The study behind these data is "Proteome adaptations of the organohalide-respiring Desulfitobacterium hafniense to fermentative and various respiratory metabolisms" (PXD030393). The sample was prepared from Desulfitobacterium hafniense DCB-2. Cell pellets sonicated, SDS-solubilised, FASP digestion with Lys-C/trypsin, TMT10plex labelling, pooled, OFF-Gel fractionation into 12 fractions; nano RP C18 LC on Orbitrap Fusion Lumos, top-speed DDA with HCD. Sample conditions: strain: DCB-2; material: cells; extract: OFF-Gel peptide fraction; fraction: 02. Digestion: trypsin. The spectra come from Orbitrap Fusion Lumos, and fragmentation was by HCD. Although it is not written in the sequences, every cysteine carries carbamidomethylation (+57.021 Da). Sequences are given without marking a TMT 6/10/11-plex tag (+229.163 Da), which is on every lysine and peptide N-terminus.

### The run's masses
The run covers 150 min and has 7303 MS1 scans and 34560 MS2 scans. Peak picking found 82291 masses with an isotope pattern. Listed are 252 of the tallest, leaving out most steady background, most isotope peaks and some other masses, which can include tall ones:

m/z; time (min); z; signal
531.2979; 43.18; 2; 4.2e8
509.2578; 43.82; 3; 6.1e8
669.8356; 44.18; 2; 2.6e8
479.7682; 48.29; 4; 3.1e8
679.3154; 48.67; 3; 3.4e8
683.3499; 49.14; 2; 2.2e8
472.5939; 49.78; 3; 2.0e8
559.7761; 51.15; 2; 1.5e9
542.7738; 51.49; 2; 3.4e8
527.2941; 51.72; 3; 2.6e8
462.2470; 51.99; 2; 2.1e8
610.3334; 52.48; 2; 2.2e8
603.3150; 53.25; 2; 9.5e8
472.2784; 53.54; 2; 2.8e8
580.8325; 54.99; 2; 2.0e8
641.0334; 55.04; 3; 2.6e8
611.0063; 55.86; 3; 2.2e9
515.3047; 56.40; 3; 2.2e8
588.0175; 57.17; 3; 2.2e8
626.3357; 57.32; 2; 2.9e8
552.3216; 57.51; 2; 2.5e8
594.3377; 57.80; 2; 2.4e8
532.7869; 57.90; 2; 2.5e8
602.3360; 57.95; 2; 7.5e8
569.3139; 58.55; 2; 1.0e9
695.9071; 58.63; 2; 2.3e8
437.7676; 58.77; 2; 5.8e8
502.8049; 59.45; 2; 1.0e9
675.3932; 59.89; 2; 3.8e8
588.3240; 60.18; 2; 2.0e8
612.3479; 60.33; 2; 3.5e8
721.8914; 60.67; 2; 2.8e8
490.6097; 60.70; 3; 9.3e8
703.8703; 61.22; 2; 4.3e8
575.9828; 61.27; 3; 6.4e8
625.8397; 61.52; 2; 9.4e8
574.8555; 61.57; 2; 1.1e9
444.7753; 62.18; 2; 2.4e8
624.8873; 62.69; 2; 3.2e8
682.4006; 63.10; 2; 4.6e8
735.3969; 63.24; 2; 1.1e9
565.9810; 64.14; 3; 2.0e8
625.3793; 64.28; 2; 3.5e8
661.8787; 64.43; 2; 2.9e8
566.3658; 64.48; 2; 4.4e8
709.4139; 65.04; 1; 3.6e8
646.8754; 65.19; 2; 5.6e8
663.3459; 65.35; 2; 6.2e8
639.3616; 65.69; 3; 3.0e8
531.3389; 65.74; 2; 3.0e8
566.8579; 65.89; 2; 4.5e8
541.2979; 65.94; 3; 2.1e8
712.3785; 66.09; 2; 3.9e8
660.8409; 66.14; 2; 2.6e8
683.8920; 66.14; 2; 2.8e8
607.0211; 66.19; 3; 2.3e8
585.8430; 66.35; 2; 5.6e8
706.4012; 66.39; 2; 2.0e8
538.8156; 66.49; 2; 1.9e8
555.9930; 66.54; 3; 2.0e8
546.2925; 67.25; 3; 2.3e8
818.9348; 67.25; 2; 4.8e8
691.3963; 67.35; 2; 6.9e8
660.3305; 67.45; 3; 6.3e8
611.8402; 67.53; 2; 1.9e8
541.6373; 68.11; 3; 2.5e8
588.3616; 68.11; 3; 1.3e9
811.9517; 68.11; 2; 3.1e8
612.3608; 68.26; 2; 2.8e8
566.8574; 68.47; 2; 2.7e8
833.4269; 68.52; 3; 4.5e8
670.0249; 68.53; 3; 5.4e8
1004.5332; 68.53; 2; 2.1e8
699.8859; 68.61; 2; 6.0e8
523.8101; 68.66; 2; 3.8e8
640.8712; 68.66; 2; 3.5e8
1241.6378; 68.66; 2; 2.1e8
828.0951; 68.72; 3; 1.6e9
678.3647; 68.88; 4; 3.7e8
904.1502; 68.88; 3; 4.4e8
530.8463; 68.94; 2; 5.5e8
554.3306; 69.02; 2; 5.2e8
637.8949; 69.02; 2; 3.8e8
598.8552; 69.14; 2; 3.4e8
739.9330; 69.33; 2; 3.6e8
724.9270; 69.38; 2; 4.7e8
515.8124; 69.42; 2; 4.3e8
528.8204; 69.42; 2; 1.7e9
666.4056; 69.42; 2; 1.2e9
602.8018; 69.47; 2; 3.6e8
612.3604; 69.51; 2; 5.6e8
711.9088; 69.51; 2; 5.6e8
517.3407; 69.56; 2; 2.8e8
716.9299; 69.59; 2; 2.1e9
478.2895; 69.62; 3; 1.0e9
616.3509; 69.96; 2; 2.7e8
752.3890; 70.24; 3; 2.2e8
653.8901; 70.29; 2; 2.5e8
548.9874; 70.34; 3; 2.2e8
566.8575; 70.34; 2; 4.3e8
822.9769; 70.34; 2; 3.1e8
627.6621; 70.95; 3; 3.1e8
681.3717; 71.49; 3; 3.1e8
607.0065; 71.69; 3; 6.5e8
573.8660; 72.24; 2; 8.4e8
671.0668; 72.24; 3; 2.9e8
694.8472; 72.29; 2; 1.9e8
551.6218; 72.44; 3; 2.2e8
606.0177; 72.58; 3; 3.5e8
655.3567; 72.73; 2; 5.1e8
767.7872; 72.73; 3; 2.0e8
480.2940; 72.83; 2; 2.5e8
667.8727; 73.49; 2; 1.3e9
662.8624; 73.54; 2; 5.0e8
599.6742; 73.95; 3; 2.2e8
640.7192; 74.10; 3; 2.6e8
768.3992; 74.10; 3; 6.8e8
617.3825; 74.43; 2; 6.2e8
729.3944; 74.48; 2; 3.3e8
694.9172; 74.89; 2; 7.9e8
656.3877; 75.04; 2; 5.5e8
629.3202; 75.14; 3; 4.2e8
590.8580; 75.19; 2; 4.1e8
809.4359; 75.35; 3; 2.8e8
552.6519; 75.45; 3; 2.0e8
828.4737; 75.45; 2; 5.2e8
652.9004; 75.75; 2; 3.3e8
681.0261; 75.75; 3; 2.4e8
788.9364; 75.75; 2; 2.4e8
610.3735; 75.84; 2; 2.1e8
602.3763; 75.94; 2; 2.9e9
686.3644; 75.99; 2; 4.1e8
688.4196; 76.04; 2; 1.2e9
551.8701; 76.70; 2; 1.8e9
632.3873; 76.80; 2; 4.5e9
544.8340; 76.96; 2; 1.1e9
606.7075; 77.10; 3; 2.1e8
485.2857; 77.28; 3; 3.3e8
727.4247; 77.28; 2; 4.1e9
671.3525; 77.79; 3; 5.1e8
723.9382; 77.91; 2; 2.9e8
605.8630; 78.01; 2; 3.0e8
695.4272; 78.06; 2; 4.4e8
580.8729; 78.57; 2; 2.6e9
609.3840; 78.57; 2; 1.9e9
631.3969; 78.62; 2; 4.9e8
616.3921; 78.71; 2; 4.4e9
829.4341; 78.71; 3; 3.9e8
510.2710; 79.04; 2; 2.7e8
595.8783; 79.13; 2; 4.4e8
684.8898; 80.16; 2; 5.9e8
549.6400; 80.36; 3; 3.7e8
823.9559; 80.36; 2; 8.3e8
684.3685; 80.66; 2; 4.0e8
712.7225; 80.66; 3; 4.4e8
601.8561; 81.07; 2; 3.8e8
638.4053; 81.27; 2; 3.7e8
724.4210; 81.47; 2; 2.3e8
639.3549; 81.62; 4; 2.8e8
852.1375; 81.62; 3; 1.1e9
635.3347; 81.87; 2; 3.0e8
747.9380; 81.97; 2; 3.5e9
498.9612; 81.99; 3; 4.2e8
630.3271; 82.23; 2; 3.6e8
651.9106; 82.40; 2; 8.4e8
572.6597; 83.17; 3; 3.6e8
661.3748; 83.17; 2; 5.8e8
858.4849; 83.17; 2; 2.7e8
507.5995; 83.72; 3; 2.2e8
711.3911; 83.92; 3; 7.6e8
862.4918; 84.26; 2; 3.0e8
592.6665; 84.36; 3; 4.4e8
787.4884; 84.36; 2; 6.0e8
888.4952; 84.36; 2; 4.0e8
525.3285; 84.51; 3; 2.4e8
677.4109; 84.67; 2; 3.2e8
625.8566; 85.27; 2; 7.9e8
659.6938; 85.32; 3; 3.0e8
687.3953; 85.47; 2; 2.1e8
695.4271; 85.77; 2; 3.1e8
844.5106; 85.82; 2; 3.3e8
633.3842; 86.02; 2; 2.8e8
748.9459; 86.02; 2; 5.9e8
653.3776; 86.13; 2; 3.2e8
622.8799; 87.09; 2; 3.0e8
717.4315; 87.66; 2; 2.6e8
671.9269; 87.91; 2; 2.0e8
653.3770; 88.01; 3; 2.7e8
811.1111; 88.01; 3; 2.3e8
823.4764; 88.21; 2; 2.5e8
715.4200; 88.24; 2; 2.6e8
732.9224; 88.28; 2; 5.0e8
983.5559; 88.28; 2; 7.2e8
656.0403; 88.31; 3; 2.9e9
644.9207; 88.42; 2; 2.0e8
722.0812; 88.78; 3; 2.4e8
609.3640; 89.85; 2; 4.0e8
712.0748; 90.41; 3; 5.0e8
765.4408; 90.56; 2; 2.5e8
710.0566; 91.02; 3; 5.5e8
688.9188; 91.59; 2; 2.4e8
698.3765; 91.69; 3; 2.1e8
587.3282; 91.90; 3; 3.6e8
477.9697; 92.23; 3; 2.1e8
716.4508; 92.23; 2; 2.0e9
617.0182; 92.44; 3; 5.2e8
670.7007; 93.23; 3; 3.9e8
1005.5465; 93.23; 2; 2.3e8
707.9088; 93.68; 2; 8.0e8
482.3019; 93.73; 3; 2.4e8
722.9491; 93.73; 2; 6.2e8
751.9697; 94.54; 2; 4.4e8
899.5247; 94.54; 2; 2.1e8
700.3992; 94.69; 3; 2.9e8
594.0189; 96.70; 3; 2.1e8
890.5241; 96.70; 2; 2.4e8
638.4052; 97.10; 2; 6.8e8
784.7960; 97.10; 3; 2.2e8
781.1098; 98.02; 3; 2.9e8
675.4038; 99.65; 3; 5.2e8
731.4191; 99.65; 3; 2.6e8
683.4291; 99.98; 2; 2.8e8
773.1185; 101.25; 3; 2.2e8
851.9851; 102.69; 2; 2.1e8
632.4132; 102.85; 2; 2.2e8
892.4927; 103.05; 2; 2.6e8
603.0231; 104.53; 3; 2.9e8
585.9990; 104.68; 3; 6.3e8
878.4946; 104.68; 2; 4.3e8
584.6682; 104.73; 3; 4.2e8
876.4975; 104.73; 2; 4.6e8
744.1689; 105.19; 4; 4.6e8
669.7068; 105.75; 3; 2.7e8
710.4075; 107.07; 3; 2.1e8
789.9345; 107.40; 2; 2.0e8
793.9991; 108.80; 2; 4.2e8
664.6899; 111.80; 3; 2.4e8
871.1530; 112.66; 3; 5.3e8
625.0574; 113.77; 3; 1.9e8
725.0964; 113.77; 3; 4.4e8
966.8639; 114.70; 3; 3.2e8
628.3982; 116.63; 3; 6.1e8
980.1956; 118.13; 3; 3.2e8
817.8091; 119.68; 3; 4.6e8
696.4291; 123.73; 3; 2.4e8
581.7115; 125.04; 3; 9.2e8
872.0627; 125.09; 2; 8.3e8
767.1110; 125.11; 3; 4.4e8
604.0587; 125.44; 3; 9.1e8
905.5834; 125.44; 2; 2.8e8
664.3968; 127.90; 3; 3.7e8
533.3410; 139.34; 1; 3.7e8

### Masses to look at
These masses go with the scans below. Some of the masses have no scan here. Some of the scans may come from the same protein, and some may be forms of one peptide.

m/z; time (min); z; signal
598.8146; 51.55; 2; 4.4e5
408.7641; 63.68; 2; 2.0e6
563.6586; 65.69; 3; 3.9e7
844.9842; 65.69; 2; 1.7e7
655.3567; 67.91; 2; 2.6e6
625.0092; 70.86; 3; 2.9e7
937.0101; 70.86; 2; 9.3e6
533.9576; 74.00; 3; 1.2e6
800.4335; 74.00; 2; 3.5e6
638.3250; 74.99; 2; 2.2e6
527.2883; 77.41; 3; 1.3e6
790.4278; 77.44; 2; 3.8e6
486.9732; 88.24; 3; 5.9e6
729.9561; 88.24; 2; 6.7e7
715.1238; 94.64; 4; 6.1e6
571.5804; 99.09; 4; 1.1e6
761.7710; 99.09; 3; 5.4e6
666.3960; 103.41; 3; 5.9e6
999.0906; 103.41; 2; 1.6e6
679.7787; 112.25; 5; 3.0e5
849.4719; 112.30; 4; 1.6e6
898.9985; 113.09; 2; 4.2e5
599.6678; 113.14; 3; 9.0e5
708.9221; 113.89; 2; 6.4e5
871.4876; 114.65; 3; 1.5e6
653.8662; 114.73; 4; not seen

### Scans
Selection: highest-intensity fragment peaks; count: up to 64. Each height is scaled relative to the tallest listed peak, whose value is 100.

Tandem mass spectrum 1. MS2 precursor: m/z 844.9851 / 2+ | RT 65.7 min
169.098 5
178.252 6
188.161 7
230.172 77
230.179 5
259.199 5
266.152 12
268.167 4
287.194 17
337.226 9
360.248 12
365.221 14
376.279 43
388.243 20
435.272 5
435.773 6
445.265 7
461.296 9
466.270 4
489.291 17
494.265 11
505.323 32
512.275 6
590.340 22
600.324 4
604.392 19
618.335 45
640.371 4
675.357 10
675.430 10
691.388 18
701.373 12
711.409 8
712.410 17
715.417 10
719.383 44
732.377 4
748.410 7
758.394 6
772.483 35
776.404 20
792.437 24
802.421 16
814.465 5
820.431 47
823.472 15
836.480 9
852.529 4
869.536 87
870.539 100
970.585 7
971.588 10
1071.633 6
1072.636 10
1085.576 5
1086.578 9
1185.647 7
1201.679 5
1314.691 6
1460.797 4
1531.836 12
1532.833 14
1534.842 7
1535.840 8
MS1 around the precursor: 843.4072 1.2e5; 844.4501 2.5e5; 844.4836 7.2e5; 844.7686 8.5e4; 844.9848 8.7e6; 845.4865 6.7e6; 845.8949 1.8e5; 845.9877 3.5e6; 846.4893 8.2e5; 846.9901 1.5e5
Interpreted peaks: y1 (376.279) | y2 (505.323) | y3 (604.392) | y4 (675.430) | y5 (772.483) | y6 (869.536) | y6++ (435.272) | y7 (970.585) | y8 (1071.633) | b1 (287.194) | b2 (388.243) | b3 (489.291) | b4 (618.335) | b5 (719.383) | b6 (820.431) | b9 (1085.576) | b4-H2O (600.324) | b5-H2O (701.373) | b6-H2O (802.421) | a1 (259.199) | a2 (360.248) | a3 (461.296) | a4 (590.340) | a5 (691.388) | a6 (792.437) | int(PA) (169.098) | int(PPA) (266.152) | int(PAV) (268.167) | int(PPAV) (365.221) | int(PPAVE) (494.265) | cleaved tag (230.172)
Candidates, best first: {"GTTETTPPAVEK": "firm"}

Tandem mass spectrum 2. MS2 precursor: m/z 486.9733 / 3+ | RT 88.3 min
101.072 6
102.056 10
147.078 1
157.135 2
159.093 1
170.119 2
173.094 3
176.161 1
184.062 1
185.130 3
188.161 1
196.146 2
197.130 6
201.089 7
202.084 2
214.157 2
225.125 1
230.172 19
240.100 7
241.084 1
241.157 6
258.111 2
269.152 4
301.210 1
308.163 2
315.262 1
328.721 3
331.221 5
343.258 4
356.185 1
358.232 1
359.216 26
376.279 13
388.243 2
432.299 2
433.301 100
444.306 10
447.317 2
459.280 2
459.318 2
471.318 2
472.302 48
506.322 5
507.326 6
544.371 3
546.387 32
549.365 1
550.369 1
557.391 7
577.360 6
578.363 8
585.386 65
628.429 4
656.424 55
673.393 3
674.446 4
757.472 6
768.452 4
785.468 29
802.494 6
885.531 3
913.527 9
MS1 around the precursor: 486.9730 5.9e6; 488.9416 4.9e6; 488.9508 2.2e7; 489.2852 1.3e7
Interpreted peaks: y1 (376.279) | y2 (433.301) | y3 (546.387) | y4 (674.446) | b1 (359.216) | b2 (472.302) | b3 (585.386) | b4 (656.424) | b5 (785.468) | b6 (913.527) | a1 (331.221) | a2 (444.306) | a3 (557.391) | a4 (628.429) | a5 (757.472) | a6 (885.531) | int(LA-CO) (157.135) | int(AE-CO) (173.094) | int(LA) (185.130) | int(AE) (201.089) | int(EQ-H2O) (240.100) | int(EQ) (258.111) | imm Q (101.072) | imm E (102.056) | cleaved tag (230.172)
Candidates, best first: {"EILAEQLGK": "firm"}

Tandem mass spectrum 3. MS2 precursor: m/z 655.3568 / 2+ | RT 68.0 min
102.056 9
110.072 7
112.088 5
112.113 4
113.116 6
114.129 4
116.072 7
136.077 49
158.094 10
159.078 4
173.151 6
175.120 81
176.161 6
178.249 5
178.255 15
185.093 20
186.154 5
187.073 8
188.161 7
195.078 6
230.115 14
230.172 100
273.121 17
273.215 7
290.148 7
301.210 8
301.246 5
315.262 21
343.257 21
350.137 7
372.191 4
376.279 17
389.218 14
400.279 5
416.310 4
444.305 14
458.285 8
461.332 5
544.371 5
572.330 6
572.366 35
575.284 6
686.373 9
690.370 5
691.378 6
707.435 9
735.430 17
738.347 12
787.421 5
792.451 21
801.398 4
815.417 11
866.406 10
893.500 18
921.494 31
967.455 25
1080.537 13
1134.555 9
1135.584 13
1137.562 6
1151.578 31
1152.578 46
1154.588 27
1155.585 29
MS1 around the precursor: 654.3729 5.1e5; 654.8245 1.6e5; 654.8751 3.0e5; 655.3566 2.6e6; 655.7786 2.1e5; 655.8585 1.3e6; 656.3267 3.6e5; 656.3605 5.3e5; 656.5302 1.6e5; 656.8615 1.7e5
Interpreted peaks: y1 (175.120) | y2 (290.148) | y3 (389.218) | y5 (575.284) | y6 (738.347) | y7 (866.406) | y8 (967.455) | b1 (343.257) | b2 (444.305) | b3 (572.366) | b4 (735.430) | b5 (792.451) | b6 (921.494) | b8 (1135.584) | y1-NH3 (158.094) | y2-NH3 (273.121) | y3-NH3 (372.191) | a1 (315.262) | a2 (416.310) | a3 (544.371) | a4 (707.435) | a6 (893.500) | int(GE-CO) (159.078) | int(GE) (187.073) | int(TQ) (230.115) | int(YGE) (350.137) | imm E (102.056) | imm R-NH3 (112.088) | imm Y (136.077) | cleaved tag (230.172)
Candidates, best first: {"LTQYGEVDR": "firm"}

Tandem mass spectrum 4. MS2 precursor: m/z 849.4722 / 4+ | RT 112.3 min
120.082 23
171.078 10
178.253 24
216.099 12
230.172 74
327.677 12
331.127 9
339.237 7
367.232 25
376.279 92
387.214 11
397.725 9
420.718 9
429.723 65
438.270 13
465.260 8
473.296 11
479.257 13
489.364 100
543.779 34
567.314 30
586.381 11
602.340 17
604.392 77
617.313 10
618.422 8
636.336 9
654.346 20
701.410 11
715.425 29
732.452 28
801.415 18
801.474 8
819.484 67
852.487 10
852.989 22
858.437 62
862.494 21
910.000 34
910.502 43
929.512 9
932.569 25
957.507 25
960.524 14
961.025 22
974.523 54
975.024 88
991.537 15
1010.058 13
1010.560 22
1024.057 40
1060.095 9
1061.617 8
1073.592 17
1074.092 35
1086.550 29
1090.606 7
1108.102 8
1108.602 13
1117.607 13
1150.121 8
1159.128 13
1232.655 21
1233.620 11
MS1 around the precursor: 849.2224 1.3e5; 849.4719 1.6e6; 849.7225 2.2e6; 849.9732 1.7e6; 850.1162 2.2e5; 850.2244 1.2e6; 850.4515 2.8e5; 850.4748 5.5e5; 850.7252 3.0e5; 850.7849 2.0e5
Interpreted peaks: y1 (376.279) | y2 (489.364) | y3 (604.392) | y4 (732.452) | y5 (819.484) | y6 (932.569) | y7 (1061.617) | b1 (367.232) | b2 (438.270) | b3 (567.314) | b4 (654.346) | b4++ (327.677) | b5 (801.415) | b6 (858.437) | b6++ (429.723) | b7 (957.507) | b7++ (479.257) | b8 (1086.550) | b8++ (543.779) | b9 (1233.620) | b9++ (617.313) | b11++ (852.487) | b12++ (910.000) | b13++ (974.523) | b14++ (1024.057) | b15++ (1073.592) | y3-H2O (586.381) | y4-NH3 (715.425) | y5-H2O (801.474) | b4-H2O (636.336) | b6-H2O++ (420.718) | b16-H2O++ (1108.102) | b16-NH3++ (1108.602) | b17-NH3++ (1159.128) | a1 (339.237) | a7 (929.512) | int(SQ) (216.099) | int(SQD) (331.127) | int(KD) (473.296) | int(KDE) (602.340) | int(FLK) (618.422) | int(KDEV) (701.410) | imm F (120.082) | cleaved tag (230.172) | b12++ M+1 (910.502) | b13++ M+1 (975.024) | b15++ M+1 (1074.092)
Candidates, best first: {"HAESFGVEFLKDEVVSTELSQDLK": "firm"}

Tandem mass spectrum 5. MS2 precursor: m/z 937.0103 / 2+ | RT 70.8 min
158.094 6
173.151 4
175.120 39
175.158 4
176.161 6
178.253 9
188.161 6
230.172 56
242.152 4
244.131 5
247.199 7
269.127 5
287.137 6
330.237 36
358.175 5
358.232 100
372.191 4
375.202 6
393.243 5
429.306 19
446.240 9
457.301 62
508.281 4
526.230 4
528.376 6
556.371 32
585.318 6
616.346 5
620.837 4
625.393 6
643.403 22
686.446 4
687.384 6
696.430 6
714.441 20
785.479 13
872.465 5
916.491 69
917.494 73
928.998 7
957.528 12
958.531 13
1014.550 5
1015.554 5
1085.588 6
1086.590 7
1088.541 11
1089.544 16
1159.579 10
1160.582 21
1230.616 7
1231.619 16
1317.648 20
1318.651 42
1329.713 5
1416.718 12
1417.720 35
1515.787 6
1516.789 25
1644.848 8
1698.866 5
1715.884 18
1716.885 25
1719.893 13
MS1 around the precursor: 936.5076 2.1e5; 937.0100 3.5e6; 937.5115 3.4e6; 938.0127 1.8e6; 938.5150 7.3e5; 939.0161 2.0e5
Interpreted peaks: y1 (175.120) | y3 (375.202) | y4 (446.240) | y6 (616.346) | y7 (687.384) | y10 (916.491) | y12 (1088.541) | y13 (1159.579) | y14 (1230.616) | y15 (1317.648) | y16 (1416.718) | y17 (1515.787) | b1 (358.232) | b2 (457.301) | b3 (556.371) | b4 (643.403) | b5 (714.441) | b6 (785.479) | b8 (957.528) | b9 (1014.550) | b10 (1085.588) | y1-NH3 (158.094) | y2-NH3 (287.137) | y3-NH3 (358.175) | b4-H2O (625.393) | b5-H2O (696.430) | a1 (330.237) | a2 (429.306) | a3 (528.376) | a5 (686.446) | int(AAV) (242.152) | int(ATA) (244.131) | cleaved tag (230.172) | y10 M+1 (917.494) | b8 M+1 (958.531) | b9 M+1 (1015.554) | b10 M+1 (1086.590)
Candidates, best first: {"QVVSAAGDGATAAVAAER": "firm"}

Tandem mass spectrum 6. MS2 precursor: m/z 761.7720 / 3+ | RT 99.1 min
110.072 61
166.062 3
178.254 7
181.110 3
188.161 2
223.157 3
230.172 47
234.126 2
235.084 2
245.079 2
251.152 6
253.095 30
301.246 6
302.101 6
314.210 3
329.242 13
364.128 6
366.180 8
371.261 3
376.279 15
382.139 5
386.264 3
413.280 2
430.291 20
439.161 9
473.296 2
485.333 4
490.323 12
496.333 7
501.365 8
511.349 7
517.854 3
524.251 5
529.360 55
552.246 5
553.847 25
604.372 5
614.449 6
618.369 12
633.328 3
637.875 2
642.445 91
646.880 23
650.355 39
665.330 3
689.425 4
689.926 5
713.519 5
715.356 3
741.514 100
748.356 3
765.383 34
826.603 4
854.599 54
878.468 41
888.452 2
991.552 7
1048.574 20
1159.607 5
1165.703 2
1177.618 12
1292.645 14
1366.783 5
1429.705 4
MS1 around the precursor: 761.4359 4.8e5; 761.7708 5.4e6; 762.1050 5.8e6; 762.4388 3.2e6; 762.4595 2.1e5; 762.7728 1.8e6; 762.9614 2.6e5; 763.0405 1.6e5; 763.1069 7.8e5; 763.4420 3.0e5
Interpreted peaks: y1 (376.279) | y2 (490.323) | y3 (650.355) | y4 (765.383) | y5 (878.468) | y6 (991.552) | y7 (1048.574) | y8 (1177.618) | y9 (1292.645) | y10 (1429.705) | y10++ (715.356) | b1 (329.242) | b2 (430.291) | b3 (529.360) | b4 (642.445) | b5 (741.514) | b6 (854.599) | b7++ (496.333) | b8++ (553.847) | b9++ (618.369) | b10++ (646.880) | y2-NH3 (473.296) | y3-NH3 (633.328) | y4-NH3 (748.356) | y8-H2O (1159.607) | b3-H2O (511.349) | b10-H2O++ (637.875) | a1 (301.246) | a3 (501.365) | a4 (614.449) | a5 (713.519) | a6 (826.603) | int(LH-CO) (223.157) | int(DE) (245.079) | int(LH) (251.152) | int(HD) (253.095) | int(DEG) (302.101) | int(TVI) (314.210) | int(HDE-H2O) (364.128) | int(LHD) (366.180) | int(HDE) (382.139) | int(TVIV) (413.280) | int(HDEG) (439.161) | imm H (110.072) | cleaved tag (230.172)
Candidates, best first: {"VTVIVLHDEGILDCNK": "firm"}

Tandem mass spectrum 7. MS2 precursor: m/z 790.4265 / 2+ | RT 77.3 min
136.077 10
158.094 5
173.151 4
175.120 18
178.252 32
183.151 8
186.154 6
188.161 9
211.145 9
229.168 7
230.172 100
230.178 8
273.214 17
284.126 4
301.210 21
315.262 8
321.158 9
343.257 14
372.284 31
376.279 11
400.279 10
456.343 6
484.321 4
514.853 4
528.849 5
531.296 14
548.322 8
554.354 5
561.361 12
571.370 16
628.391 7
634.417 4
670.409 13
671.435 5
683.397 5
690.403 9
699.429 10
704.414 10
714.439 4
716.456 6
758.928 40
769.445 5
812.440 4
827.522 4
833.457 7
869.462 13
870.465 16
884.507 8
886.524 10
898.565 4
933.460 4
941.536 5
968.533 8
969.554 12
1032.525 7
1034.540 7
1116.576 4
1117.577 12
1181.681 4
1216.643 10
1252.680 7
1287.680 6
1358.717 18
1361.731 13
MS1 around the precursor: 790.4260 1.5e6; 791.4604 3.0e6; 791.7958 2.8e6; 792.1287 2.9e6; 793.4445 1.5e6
Interpreted peaks: y1 (175.120) | y4 (548.322) | y6 (704.414) | y7 (833.457) | b1 (301.210) | b2 (400.279) | b7 (933.460) | b8 (1032.525) | y1-NH3 (158.094) | y2-NH3 (321.158) | y4-NH3 (531.296) | y10-CH4SO (1116.576) | b4-CH4SO (554.354) | b5-CH4SO (683.397) | b6-CH4SO (812.440) | b7-CH4SO (869.462) | b8-CH4SO (968.533) | a1 (273.214) | a2 (372.284) | imm Y (136.077) | cleaved tag (230.172)
Candidates, best first: {"AVM(ox)AEEGVPLYR": "firm"}

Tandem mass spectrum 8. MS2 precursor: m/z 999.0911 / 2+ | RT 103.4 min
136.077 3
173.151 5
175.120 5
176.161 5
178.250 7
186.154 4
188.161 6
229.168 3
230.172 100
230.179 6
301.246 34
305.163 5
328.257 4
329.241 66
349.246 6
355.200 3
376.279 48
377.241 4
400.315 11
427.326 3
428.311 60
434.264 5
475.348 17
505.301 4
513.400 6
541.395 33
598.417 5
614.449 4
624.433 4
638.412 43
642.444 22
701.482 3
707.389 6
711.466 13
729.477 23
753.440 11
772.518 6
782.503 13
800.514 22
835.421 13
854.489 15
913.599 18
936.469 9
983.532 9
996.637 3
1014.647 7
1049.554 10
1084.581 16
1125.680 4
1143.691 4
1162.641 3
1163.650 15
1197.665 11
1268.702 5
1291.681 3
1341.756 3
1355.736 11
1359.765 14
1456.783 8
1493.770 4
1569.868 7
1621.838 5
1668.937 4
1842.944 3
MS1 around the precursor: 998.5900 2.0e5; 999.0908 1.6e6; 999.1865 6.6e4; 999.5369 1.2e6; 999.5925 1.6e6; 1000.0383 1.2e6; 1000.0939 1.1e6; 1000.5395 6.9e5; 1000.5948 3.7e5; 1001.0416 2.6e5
Interpreted peaks: y1 (376.279) | y2 (475.348) | y3 (638.412) | y4 (753.440) | y5 (854.489) | y6 (983.532) | y7 (1084.581) | y8 (1197.665) | y9 (1268.702) | y10 (1355.736) | y11 (1456.783) | y12 (1569.868) | y13 (1668.937) | b1 (329.241) | b2 (428.311) | b3 (541.395) | b4 (642.444) | b5 (729.477) | b6 (800.514) | b7 (913.599) | b8 (1014.647) | b9 (1143.691) | b11 (1359.765) | b4-H2O (624.433) | b5-H2O (711.466) | b6-H2O (782.503) | b8-H2O (996.637) | b9-H2O (1125.680) | b11-H2O (1341.756) | a1 (301.246) | a2 (400.315) | a3 (513.400) | a4 (614.449) | a5 (701.482) | a6 (772.518) | imm Y (136.077) | cleaved tag (230.172)
Candidates, best first: {"VVLTSALTETDYVK": "firm"}
Likely co-fragmented peptide: FGATNDTIIEQSGIFR/2 at m/z 999.54, with y1 (175.120) | b2 (434.264) | b3 (505.301) | y6 (707.389) | b6 (835.421) | b7 (936.469) | b8 (1049.554) | b9 (1162.641) | y10 (1163.650) | b10 (1291.681) | y13 (1493.770) | y15 (1621.838)

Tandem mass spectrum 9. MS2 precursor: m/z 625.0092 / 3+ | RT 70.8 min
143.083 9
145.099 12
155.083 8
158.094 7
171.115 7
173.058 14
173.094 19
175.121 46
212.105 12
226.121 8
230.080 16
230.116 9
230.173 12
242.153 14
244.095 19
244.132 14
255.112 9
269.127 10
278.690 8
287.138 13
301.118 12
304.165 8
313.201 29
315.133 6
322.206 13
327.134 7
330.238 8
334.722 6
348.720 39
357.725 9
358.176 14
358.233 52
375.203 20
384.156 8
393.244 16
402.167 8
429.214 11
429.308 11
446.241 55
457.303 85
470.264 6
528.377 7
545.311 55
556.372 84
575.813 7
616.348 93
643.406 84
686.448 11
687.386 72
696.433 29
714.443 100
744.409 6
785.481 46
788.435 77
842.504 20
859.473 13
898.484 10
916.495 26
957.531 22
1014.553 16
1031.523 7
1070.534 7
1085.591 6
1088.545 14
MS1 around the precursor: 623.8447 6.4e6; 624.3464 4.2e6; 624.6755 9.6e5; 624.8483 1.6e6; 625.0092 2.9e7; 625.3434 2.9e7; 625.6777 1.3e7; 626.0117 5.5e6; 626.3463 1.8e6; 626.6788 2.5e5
Same neutral mass as scan 5, at another charge and at about the same time. Shared peaks include scan 5's b10, y1, y3, y4, y6, y7, y10 and y12.
Interpreted peaks: y1 (175.121) | y2 (304.165) | y3 (375.203) | y4 (446.241) | y5 (545.311) | y6 (616.348) | y7 (687.386) | y8 (788.435) | y9 (859.473) | y10 (916.495) | y11 (1031.523) | y12 (1088.545) | b1 (358.233) | b2 (457.303) | b3 (556.372) | b4 (643.406) | b5 (714.443) | b6 (785.481) | b7 (842.504) | b8 (957.531) | b9 (1014.553) | b10 (1085.591) | y1-NH3 (158.094) | y2-NH3 (287.138) | y3-NH3 (358.176) | y4-NH3 (429.214) | y10-H2O (898.484) | y12-H2O (1070.534) | b5-H2O (696.433) | a1 (330.238) | a2 (429.308) | a3 (528.377) | a5 (686.448) | int(AA) (143.083) | int(AT-CO) (145.099) | int(AT-H2O) (155.083) | int(AV) (171.115) | int(GD) (173.058) | int(AT) (173.094) | int(SAA-H2O) (212.105) | int(ATA-H2O) (226.121) | int(GDG) (230.080) | int(SAA) (230.116) | int(AAV) (242.153) | int(AGD) (244.095) | int(ATA) (244.132) | int(AGDG) (301.118) | int(AAGD) (315.133) | cleaved tag (230.173)
Candidates, best first: {"QVVSAAGDGATAAVAAER": "firm"}

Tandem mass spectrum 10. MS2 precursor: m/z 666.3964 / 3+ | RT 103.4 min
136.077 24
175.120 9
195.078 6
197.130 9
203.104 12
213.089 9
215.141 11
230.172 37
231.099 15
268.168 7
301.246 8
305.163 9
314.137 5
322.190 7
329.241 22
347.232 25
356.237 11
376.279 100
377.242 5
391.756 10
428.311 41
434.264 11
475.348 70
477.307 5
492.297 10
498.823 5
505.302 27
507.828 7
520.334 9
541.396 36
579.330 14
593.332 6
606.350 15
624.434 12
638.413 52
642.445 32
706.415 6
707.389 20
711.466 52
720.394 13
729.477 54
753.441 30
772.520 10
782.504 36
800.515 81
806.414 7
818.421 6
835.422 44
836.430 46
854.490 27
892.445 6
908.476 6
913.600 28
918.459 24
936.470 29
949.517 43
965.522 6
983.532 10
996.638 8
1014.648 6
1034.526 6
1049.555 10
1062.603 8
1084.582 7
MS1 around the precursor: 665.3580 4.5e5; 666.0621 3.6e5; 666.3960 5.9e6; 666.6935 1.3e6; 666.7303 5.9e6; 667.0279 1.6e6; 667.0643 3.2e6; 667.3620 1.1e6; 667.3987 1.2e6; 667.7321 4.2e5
The same neutral mass as scan 8, at another charge and at about the same time. The peaks in common include scan 8's b8, y1, y2, y3, y4, y5, y6 and y7.
Interpreted peaks: y1 (376.279) | y2 (475.348) | y3 (638.413) | y4 (753.441) | y5 (854.490) | y6 (983.532) | y7 (1084.582) | b1 (329.241) | b2 (428.311) | b3 (541.396) | b4 (642.445) | b5 (729.477) | b6 (800.515) | b7 (913.600) | b8 (1014.648) | y6-H2O (965.522) | b4-H2O (624.434) | b5-H2O (711.466) | b6-H2O (782.504) | b8-H2O (996.638) | a1 (301.246) | a6 (772.520) | int(LT-H2O) (197.130) | int(TE-CO) (203.104) | int(TE-H2O) (213.089) | int(LT) (215.141) | int(TE) (231.099) | imm Y (136.077) | cleaved tag (230.172)
Candidates, best first: {"VVLTSALTETDYVK": "firm"}
Likely co-fragmented peptide: FGATNDTIIEQSGIFR/3 at m/z 666.69, with y1 (175.120) | y2 (322.190) | b2 (434.264) | y4 (492.297) | b3 (505.302) | y5 (579.330) | b4 (606.350) | y6 (707.389) | b5 (720.394) | b6 (835.422) | y7 (836.430) | b7 (936.470) | y8 (949.517) | b8 (1049.555) | y9 (1062.603)

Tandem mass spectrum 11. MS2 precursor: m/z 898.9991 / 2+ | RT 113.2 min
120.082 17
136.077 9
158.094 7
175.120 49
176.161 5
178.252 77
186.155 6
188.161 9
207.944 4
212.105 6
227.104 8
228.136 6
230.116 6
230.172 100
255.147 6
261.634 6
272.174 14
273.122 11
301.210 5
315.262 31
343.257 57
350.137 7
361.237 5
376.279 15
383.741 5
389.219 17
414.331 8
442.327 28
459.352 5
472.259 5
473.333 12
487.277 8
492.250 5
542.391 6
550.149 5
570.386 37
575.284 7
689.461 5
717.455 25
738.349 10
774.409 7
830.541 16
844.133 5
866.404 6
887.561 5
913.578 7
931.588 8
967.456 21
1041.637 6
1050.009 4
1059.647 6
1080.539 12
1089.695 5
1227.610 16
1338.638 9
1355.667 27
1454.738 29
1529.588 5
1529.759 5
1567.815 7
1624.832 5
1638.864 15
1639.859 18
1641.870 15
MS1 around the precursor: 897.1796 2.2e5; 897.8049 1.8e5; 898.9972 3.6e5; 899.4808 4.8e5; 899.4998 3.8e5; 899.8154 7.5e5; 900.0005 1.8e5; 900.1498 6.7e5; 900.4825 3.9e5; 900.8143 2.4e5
Against scan 3, this peptide measures about 487.28 Da heavier. Recurring here: that scan's b1, y1, y3, y5, y6, y7 and y8. Shifted by that mass: that scan's b2 to 931.588 (b6 here), b3 to 1059.647 (b7 here).
Interpreted peaks: y1 (175.120) | y3 (389.219) | y5 (575.284) | y6 (738.349) | y7 (866.404) | y8 (967.456) | y9 (1080.539) | y10 (1227.610) | y11 (1355.667) | y12 (1454.738) | b1 (343.257) | b2 (442.327) | b3 (570.386) | b4 (717.455) | b5 (830.541) | b6 (931.588) | b7 (1059.647) | y1-NH3 (158.094) | y2-NH3 (273.122) | y11-NH3 (1338.638) | b6-H2O (913.578) | b7-H2O (1041.637) | a1 (315.262) | a2 (414.331) | a3 (542.391) | a4 (689.461) | int(TQ-H2O) (212.105) | int(VQ) (228.136) | int(TQ) (230.116) | int(YGE) (350.137) | imm F (120.082) | imm Y (136.077) | cleaved tag (230.172)
Candidates, best first: {"LVQFLTQYGEVDR": "firm"}

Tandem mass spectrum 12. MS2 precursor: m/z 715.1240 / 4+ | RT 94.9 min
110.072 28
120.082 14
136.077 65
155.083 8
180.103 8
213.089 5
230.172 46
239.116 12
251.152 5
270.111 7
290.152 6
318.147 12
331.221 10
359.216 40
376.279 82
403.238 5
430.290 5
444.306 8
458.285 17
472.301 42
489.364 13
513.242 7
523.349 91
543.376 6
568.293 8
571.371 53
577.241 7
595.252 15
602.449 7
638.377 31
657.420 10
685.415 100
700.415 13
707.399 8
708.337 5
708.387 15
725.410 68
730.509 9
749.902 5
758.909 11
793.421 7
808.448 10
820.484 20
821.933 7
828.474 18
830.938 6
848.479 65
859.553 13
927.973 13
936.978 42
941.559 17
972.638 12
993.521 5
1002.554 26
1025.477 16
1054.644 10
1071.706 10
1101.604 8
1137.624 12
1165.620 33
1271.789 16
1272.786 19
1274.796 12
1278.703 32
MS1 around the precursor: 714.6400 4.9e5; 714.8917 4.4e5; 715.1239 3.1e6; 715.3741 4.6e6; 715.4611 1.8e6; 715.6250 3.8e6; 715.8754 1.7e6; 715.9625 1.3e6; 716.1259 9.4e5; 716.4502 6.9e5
Interpreted peaks: y1 (376.279) | y2 (523.349) | y3 (638.377) | y4 (725.410) | b1 (359.216) | b2 (472.301) | b3 (571.371) | b4 (685.415) | b5 (848.479) | b7 (1002.554) | b8 (1165.620) | b9 (1278.703) | b10++ (708.387) | b11++ (758.909) | b13++ (830.938) | b15++ (936.978) | b16++ (993.521) | y4-H2O (707.399) | y5-CH4SO (808.448) | b11-H2O++ (749.902) | b12-H2O++ (793.421) | b13-H2O++ (821.933) | b15-H2O++ (927.973) | a1 (331.221) | a2 (444.306) | a3 (543.376) | a4 (657.420) | a5 (820.484) | a8 (1137.624) | int(PG) (155.083) | int(PD) (213.089) | int(HT) (239.116) | int(IH) (251.152) | int(GPD) (270.111) | int(YPG) (318.147) | int(PGYIH) (568.293) | imm H (110.072) | imm F (120.082) | imm Y (136.077) | cleaved tag (230.172)
Candidates, best first: {"EIVNYPGYIHTSGPDLM(ox)SDFK": "firm"}

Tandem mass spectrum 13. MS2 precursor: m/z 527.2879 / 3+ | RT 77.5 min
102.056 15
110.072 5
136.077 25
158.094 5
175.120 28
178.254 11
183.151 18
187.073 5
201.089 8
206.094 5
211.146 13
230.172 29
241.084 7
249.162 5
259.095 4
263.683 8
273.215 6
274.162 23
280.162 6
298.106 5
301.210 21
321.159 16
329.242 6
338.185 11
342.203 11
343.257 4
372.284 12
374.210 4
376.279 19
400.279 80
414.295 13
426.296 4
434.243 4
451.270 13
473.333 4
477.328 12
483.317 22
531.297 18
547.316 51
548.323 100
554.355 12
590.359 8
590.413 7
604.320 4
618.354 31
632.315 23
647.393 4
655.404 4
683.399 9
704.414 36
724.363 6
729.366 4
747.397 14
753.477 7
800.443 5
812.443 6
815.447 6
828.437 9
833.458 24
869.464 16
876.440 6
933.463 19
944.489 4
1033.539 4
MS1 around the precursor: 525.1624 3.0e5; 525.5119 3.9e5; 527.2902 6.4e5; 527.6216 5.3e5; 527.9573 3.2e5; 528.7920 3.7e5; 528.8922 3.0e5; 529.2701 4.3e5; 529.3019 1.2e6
Same neutral mass as scan 7, in a different charge state and at about the same time. Shared peaks include scan 7's b1, b2, b7, y1, y4, y6 and y7.
Interpreted peaks: y1 (175.120) | y2 (338.185) | y3 (451.270) | y4 (548.323) | y5 (647.393) | y6 (704.414) | y7 (833.458) | y9 (1033.539) | b1 (301.210) | b2 (400.279) | b3 (547.316) | b4 (618.354) | b5 (747.397) | b6 (876.440) | b7 (933.463) | y1-NH3 (158.094) | y2-NH3 (321.159) | y3-NH3 (434.243) | y4-NH3 (531.297) | y7-H2O (815.447) | y8-H2O (944.489) | b3-CH4SO (483.317) | b4-CH4SO (554.355) | b5-CH4SO (683.399) | b6-CH4SO (812.443) | b7-CH4SO (869.464) | a1 (273.215) | a2 (372.284) | a4 (590.359) | int(PL-CO) (183.151) | int(EG) (187.073) | int(AE) (201.089) | int(PL) (211.146) | int(EE-H2O) (241.084) | int(EE) (259.095) | int(PLY) (374.210) | imm E (102.056) | imm Y (136.077) | cleaved tag (230.172)
Candidates, best first: {"AVM(ox)AEEGVPLYR": "firm"}

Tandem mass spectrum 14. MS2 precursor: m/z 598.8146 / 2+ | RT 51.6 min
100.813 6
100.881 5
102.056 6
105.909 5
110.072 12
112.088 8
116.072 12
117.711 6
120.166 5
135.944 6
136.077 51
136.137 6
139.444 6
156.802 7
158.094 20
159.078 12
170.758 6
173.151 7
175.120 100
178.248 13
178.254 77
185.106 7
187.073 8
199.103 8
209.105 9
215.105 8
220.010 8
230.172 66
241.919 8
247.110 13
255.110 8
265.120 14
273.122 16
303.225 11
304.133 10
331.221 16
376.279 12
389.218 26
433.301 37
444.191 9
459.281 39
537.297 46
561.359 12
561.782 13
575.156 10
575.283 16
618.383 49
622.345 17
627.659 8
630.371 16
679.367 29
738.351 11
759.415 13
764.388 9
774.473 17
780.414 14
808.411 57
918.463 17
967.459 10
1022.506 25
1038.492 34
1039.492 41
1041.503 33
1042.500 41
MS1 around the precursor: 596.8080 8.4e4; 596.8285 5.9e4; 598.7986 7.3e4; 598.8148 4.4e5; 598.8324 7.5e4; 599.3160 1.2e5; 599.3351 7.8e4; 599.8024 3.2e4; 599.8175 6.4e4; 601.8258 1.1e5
Compared with scan 3, the neutral mass is about 113.08 Da lighter. The peaks in common include that scan's y1, y3, y5 and y6. Moved by the same mass: scan 3's b2 to 331.221 (b1 here), b3 to 459.281 (b2 here), b4 to 622.345 (b3 here), b5 to 679.367 (b4 here), b6 to 808.411 (b5 here).
Interpreted peaks: y1 (175.120) | y3 (389.218) | y5 (575.283) | y6 (738.351) | b1 (331.221) | b2 (459.281) | b3 (622.345) | b4 (679.367) | b5 (808.411) | b7 (1022.506) | y1-NH3 (158.094) | y2-NH3 (273.122) | a1 (303.225) | a5 (780.414) | imm E (102.056) | imm R-NH3 (112.088) | imm Y (136.077) | cleaved tag (230.172)
Candidates, best first: {"TQYGEVDR": "firm"}

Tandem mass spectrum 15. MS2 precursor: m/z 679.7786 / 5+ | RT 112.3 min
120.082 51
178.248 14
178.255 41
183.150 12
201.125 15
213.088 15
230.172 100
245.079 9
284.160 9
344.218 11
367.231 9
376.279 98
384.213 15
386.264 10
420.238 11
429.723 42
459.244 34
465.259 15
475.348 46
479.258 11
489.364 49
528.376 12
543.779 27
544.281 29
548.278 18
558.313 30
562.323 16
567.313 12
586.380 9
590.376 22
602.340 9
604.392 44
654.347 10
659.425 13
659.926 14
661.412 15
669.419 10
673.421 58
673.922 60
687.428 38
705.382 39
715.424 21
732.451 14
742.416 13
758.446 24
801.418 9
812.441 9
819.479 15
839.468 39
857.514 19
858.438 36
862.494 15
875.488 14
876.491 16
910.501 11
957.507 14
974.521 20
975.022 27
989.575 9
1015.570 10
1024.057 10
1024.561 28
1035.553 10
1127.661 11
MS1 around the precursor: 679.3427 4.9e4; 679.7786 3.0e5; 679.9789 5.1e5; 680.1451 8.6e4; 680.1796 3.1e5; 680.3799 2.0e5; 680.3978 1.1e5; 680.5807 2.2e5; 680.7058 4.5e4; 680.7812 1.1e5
Same neutral mass as scan 4, in a different charge state and at about the same time. The peaks in common include scan 4's b8++, b13++, b14++, y1, y2, y3, y4 and y5.
Interpreted peaks: y1 (376.279) | y2 (489.364) | y3 (604.392) | y4 (732.451) | y5 (819.479) | b1 (367.231) | b3 (567.313) | b3++ (284.160) | b4 (654.347) | b5 (801.418) | b6 (858.438) | b6++ (429.723) | b7 (957.507) | b7++ (479.258) | b8++ (543.779) | b13++ (974.521) | b14++ (1024.057) | y3-H2O (586.380) | y4-NH3 (715.424) | int(KDE) (602.340) | imm F (120.082) | cleaved tag (230.172) | b8++ M+1 (544.281) | b13++ M+1 (975.022)
Candidates, best first: {"HAESFGVEFLKDEVVSTELSQDLK": "firm"}

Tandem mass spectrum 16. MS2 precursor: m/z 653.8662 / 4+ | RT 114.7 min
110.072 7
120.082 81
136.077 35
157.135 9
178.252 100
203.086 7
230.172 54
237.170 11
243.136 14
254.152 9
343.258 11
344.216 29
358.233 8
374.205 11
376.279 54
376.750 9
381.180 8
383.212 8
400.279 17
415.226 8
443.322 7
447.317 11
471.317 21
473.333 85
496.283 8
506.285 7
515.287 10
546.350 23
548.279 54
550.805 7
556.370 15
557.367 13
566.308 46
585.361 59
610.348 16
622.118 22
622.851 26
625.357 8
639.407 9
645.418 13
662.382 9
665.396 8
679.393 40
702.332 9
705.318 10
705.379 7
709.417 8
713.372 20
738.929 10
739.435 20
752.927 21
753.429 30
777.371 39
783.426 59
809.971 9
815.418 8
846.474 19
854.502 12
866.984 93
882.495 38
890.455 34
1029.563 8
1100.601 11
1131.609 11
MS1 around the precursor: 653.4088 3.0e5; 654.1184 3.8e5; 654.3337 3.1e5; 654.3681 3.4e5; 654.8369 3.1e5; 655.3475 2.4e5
Interpreted peaks: y1 (376.279) | y2 (473.333) | y2++ (237.170) | b1 (358.233) | b7 (1131.609) | b7++ (566.308) | b8++ (622.851) | b9++ (679.393) | b10++ (752.927) | b12++ (866.984) | y3-CH4SO (556.370) | b4-NH3 (739.435) | imm F (120.082) | imm Y (136.077) | cleaved tag (230.172) | b10++ M+1 (753.429)
Candidates, best first: {"QELRPYDIIFLDIM(ox)M(ox)PK": "firm"}

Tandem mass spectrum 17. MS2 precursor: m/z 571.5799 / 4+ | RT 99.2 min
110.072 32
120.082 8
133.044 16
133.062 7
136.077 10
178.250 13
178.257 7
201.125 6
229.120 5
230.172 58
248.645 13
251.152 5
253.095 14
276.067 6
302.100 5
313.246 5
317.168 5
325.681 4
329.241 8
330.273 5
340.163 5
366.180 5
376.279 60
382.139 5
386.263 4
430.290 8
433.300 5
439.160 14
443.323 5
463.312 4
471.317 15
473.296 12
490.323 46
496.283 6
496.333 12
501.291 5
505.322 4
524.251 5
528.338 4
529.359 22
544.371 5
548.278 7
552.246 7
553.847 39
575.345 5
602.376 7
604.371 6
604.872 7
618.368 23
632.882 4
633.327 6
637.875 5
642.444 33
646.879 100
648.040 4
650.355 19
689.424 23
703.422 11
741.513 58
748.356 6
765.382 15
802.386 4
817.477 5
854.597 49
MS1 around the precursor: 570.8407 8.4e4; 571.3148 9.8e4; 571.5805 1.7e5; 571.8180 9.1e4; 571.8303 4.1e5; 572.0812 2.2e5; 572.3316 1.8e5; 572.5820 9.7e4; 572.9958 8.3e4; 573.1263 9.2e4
The same neutral mass as scan 6, at another charge and at about the same time. Shared peaks include that scan's b7++, b8++, b9++, b10++, y1, y2, y3 and y4.
Interpreted peaks: y1 (376.279) | y2 (490.323) | y3 (650.355) | y3++ (325.681) | y4 (765.382) | y6++ (496.283) | b1 (329.241) | b2 (430.290) | b3 (529.359) | b4 (642.444) | b5 (741.513) | b6 (854.597) | b7++ (496.333) | b8++ (553.847) | b9++ (618.368) | b10++ (646.879) | b11++ (703.422) | b13++ (817.477) | y2-NH3 (473.296) | y3-NH3 (633.327) | y3-NH3++ (317.168) | y4-NH3 (748.356) | b10-H2O++ (637.875) | int(TV) (201.125) | int(LD) (229.120) | int(LH) (251.152) | int(HD) (253.095) | int(DC) (276.067) | int(DEG) (302.100) | int(LHD) (366.180) | int(HDE) (382.139) | int(HDEG) (439.160) | imm H (110.072) | imm C(cam) (133.044) | cleaved tag (230.172)
Candidates, best first: {"VTVIVLHDEGILDCNK": "firm"}

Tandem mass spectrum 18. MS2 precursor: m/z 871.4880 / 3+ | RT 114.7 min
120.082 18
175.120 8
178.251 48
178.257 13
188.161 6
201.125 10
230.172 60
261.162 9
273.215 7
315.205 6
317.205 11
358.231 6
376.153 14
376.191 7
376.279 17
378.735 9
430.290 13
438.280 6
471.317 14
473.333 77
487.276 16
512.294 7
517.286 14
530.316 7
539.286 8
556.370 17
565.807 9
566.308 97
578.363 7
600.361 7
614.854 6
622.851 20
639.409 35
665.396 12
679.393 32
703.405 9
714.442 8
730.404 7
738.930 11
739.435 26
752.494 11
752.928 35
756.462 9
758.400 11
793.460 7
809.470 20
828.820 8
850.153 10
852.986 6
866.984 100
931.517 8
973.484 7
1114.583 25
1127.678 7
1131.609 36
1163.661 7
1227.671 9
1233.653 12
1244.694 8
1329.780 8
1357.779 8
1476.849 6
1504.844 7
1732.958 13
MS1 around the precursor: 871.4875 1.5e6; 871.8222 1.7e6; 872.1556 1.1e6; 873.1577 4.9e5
The same neutral mass as scan 16, in a different charge state and at about the same time. Shared peaks include that scan's b7, b7++, b8++, b9++, b10++, b12++, y1 and y2.
Interpreted peaks: y1 (376.279) | y2 (473.333) | b1 (358.231) | b2 (487.276) | b3 (600.361) | b4 (756.462) | b4++ (378.735) | b7 (1131.609) | b7++ (566.308) | b8 (1244.694) | b8++ (622.851) | b9 (1357.779) | b9++ (679.393) | b10 (1504.844) | b10++ (752.928) | b11++ (809.470) | b12 (1732.958) | b12++ (866.984) | y3-CH4SO (556.370) | y4-CH4SO (703.405) | y6-CH4SO (931.517) | b4-NH3 (739.435) | b7-NH3 (1114.583) | b8-NH3 (1227.671) | a9 (1329.780) | a10 (1476.849) | prec-CH4SO+++ (850.153) | int(IF) (261.162) | int(PYD) (376.153) | int(FLD) (376.191) | int(LRPY) (530.316) | imm F (120.082) | cleaved tag (230.172)
Candidates, best first: {"QELRPYDIIFLDIM(ox)M(ox)PK": "firm"}

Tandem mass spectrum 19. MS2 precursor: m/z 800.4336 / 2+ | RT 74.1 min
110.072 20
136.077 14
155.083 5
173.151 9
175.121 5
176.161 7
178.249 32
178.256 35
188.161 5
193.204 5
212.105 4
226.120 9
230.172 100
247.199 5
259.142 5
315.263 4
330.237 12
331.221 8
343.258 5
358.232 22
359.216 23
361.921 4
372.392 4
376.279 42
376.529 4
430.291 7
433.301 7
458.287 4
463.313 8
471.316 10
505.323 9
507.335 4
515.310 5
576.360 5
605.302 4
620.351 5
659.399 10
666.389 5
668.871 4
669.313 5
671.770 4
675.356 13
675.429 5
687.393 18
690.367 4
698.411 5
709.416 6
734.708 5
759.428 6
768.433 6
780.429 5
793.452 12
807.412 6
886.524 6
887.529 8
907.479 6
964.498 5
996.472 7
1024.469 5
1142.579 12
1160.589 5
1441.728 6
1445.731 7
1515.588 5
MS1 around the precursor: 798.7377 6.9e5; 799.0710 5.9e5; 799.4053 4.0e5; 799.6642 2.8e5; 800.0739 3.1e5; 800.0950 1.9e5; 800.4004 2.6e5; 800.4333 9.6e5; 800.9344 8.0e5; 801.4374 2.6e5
Interpreted peaks: y1 (376.279) | y2 (463.313) | y5 (793.452) | y8 (1142.579) | b1 (359.216) | b2 (458.287) | b3 (515.310) | b5 (807.412) | b7 (1024.469) | a1 (331.221) | a2 (430.291) | a7 (996.472) | imm Y (136.077) | cleaved tag (230.172)
Candidates, best first: {"EVGYEGCLSK": "firm"}

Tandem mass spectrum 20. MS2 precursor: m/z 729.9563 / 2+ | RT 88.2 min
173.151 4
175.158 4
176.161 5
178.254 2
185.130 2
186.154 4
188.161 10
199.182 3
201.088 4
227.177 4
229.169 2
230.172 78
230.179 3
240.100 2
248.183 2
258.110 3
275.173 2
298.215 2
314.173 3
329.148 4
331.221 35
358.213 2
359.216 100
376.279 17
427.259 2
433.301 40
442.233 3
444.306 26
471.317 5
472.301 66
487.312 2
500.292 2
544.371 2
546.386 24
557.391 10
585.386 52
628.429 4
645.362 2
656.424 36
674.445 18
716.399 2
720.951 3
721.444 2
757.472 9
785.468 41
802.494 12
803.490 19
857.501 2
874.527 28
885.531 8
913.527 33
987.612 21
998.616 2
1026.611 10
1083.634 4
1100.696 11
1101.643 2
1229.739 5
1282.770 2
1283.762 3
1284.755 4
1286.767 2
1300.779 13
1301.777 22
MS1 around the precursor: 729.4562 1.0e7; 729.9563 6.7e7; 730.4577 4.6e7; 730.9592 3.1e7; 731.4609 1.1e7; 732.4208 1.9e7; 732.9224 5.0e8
Same neutral mass as scan 2, in a different charge state and at about the same time. Recurring here: that scan's b3, b4, b5, b6, y1, y2, y3 and y4.
Interpreted peaks: y1 (376.279) | y2 (433.301) | y3 (546.386) | y4 (674.445) | y5 (803.490) | y6 (874.527) | y7 (987.612) | y8 (1100.696) | b1 (359.216) | b2 (472.301) | b3 (585.386) | b4 (656.424) | b5 (785.468) | b6 (913.527) | b7 (1026.611) | b8 (1083.634) | y6-NH3 (857.501) | a1 (331.221) | a2 (444.306) | a3 (557.391) | a4 (628.429) | a5 (757.472) | a6 (885.531) | a7 (998.616) | prec-H2O++ (720.951) | prec-NH3++ (721.444) | int(LA) (185.130) | int(IL-CO) (199.182) | int(AE) (201.088) | int(IL) (227.177) | int(EQ-H2O) (240.100) | int(EQ) (258.110) | int(ILA) (298.215) | int(LAE) (314.173) | int(AEQ) (329.148) | int(ILAE) (427.259) | int(LAEQ) (442.233) | cleaved tag (230.172)
Candidates, best first: {"EILAEQLGK": "firm"}

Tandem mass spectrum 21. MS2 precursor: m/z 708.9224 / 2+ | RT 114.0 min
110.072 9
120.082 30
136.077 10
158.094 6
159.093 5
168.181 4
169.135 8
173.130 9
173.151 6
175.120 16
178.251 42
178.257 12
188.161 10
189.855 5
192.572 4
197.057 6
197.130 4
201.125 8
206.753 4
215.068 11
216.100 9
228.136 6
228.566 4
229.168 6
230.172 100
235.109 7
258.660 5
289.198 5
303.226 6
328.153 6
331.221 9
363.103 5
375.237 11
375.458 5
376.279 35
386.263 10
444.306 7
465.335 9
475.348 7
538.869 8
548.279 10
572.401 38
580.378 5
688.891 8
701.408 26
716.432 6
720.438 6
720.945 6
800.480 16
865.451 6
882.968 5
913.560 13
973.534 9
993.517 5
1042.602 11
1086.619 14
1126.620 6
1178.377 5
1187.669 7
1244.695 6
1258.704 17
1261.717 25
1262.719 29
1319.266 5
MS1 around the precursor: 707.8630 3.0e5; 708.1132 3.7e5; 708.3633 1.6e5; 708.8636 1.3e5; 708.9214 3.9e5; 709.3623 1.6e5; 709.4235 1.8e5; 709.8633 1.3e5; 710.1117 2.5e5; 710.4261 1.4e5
Interpreted peaks: y1 (175.120) | y3 (375.237) | y6 (716.432) | y8 (973.534) | y9 (1086.619) | b1 (331.221) | b2 (444.306) | b4 (701.408) | b5 (800.480) | b6 (913.560) | b7 (1042.602) | y1-NH3 (158.094) | a1 (303.226) | cleaved tag (230.172)
Candidates, best first: {"TLQEVLESLR": "firm"}

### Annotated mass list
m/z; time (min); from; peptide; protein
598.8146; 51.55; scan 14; TQYGEVDR; Stage 0 sporulation protein A homolog (B8FWP3)
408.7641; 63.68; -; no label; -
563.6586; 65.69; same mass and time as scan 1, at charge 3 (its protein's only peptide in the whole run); GTTETTPPAVEK; DUF5671 domain-containing protein (B8FQ34) (rests on one peptide)
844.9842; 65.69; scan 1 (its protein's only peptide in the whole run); GTTETTPPAVEK; DUF5671 domain-containing protein (B8FQ34) (rests on one peptide)
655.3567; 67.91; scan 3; LTQYGEVDR; Stage 0 sporulation protein A homolog (B8FWP3)
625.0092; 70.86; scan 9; QVVSAAGDGATAAVAAER; FAD-dependent pyridine nucleotide-disulphide oxidoreductase (B8FX28)
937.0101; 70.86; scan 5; QVVSAAGDGATAAVAAER; FAD-dependent pyridine nucleotide-disulphide oxidoreductase (B8FX28)
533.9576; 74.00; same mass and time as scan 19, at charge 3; EVGYEGCLSK; Stage 0 sporulation protein A homolog (B8FWP3)
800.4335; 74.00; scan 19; EVGYEGCLSK; Stage 0 sporulation protein A homolog (B8FWP3)
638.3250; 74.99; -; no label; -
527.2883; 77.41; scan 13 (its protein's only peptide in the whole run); AVM(ox)AEEGVPLYR; Uncharacterized protein (B8FYP5) (rests on one peptide)
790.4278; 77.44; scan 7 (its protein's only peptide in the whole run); AVM(ox)AEEGVPLYR; Uncharacterized protein (B8FYP5) (rests on one peptide)
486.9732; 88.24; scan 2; EILAEQLGK; FAD-dependent pyridine nucleotide-disulphide oxidoreductase (B8FX28)
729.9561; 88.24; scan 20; EILAEQLGK; FAD-dependent pyridine nucleotide-disulphide oxidoreductase (B8FX28)
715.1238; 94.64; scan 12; EIVNYPGYIHTSGPDLM(ox)SDFK; FAD-dependent pyridine nucleotide-disulphide oxidoreductase (B8FX28)
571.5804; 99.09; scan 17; VTVIVLHDEGILDCNK; FAD-dependent pyridine nucleotide-disulphide oxidoreductase (B8FX28)
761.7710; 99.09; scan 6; VTVIVLHDEGILDCNK; FAD-dependent pyridine nucleotide-disulphide oxidoreductase (B8FX28)
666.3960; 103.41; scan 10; VVLTSALTETDYVK; Stage 0 sporulation protein A homolog (B8FWP3)
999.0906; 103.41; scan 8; VVLTSALTETDYVK; Stage 0 sporulation protein A homolog (B8FWP3)
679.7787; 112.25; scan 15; HAESFGVEFLKDEVVSTELSQDLK; FAD-dependent pyridine nucleotide-disulphide oxidoreductase (B8FX28)
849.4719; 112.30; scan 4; HAESFGVEFLKDEVVSTELSQDLK; FAD-dependent pyridine nucleotide-disulphide oxidoreductase (B8FX28)
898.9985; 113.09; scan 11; LVQFLTQYGEVDR; Stage 0 sporulation protein A homolog (B8FWP3)
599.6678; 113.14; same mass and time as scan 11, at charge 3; LVQFLTQYGEVDR; Stage 0 sporulation protein A homolog (B8FWP3)
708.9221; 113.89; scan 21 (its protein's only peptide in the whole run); TLQEVLESLR; Transcriptional regulator, MerR family (B8FRF0) (rests on one peptide)
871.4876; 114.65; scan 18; QELRPYDIIFLDIM(ox)M(ox)PK; Stage 0 sporulation protein A homolog (B8FWP3)
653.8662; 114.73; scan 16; QELRPYDIIFLDIM(ox)M(ox)PK; Stage 0 sporulation protein A homolog (B8FWP3)

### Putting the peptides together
- Scans 2, 4, 5, 6, 9, 12, 15, 17 and 20: 5 peptides of FAD-dependent pyridine nucleotide-disulphide oxidoreductase (Dhaf_0851, B8FX28). These scans cover residues 47-67, 69-92, 170-185, 287-304 and 397-405 of its 406 residues.
- Scans 3, 8, 10, 11, 14, 16, 18 and 19: 6 peptides of Stage 0 sporulation protein A homolog (Dhaf_4540, B8FWP3). These scans cover residues 16-28, 44-60, 87-100 and 104-113 of its 128 residues.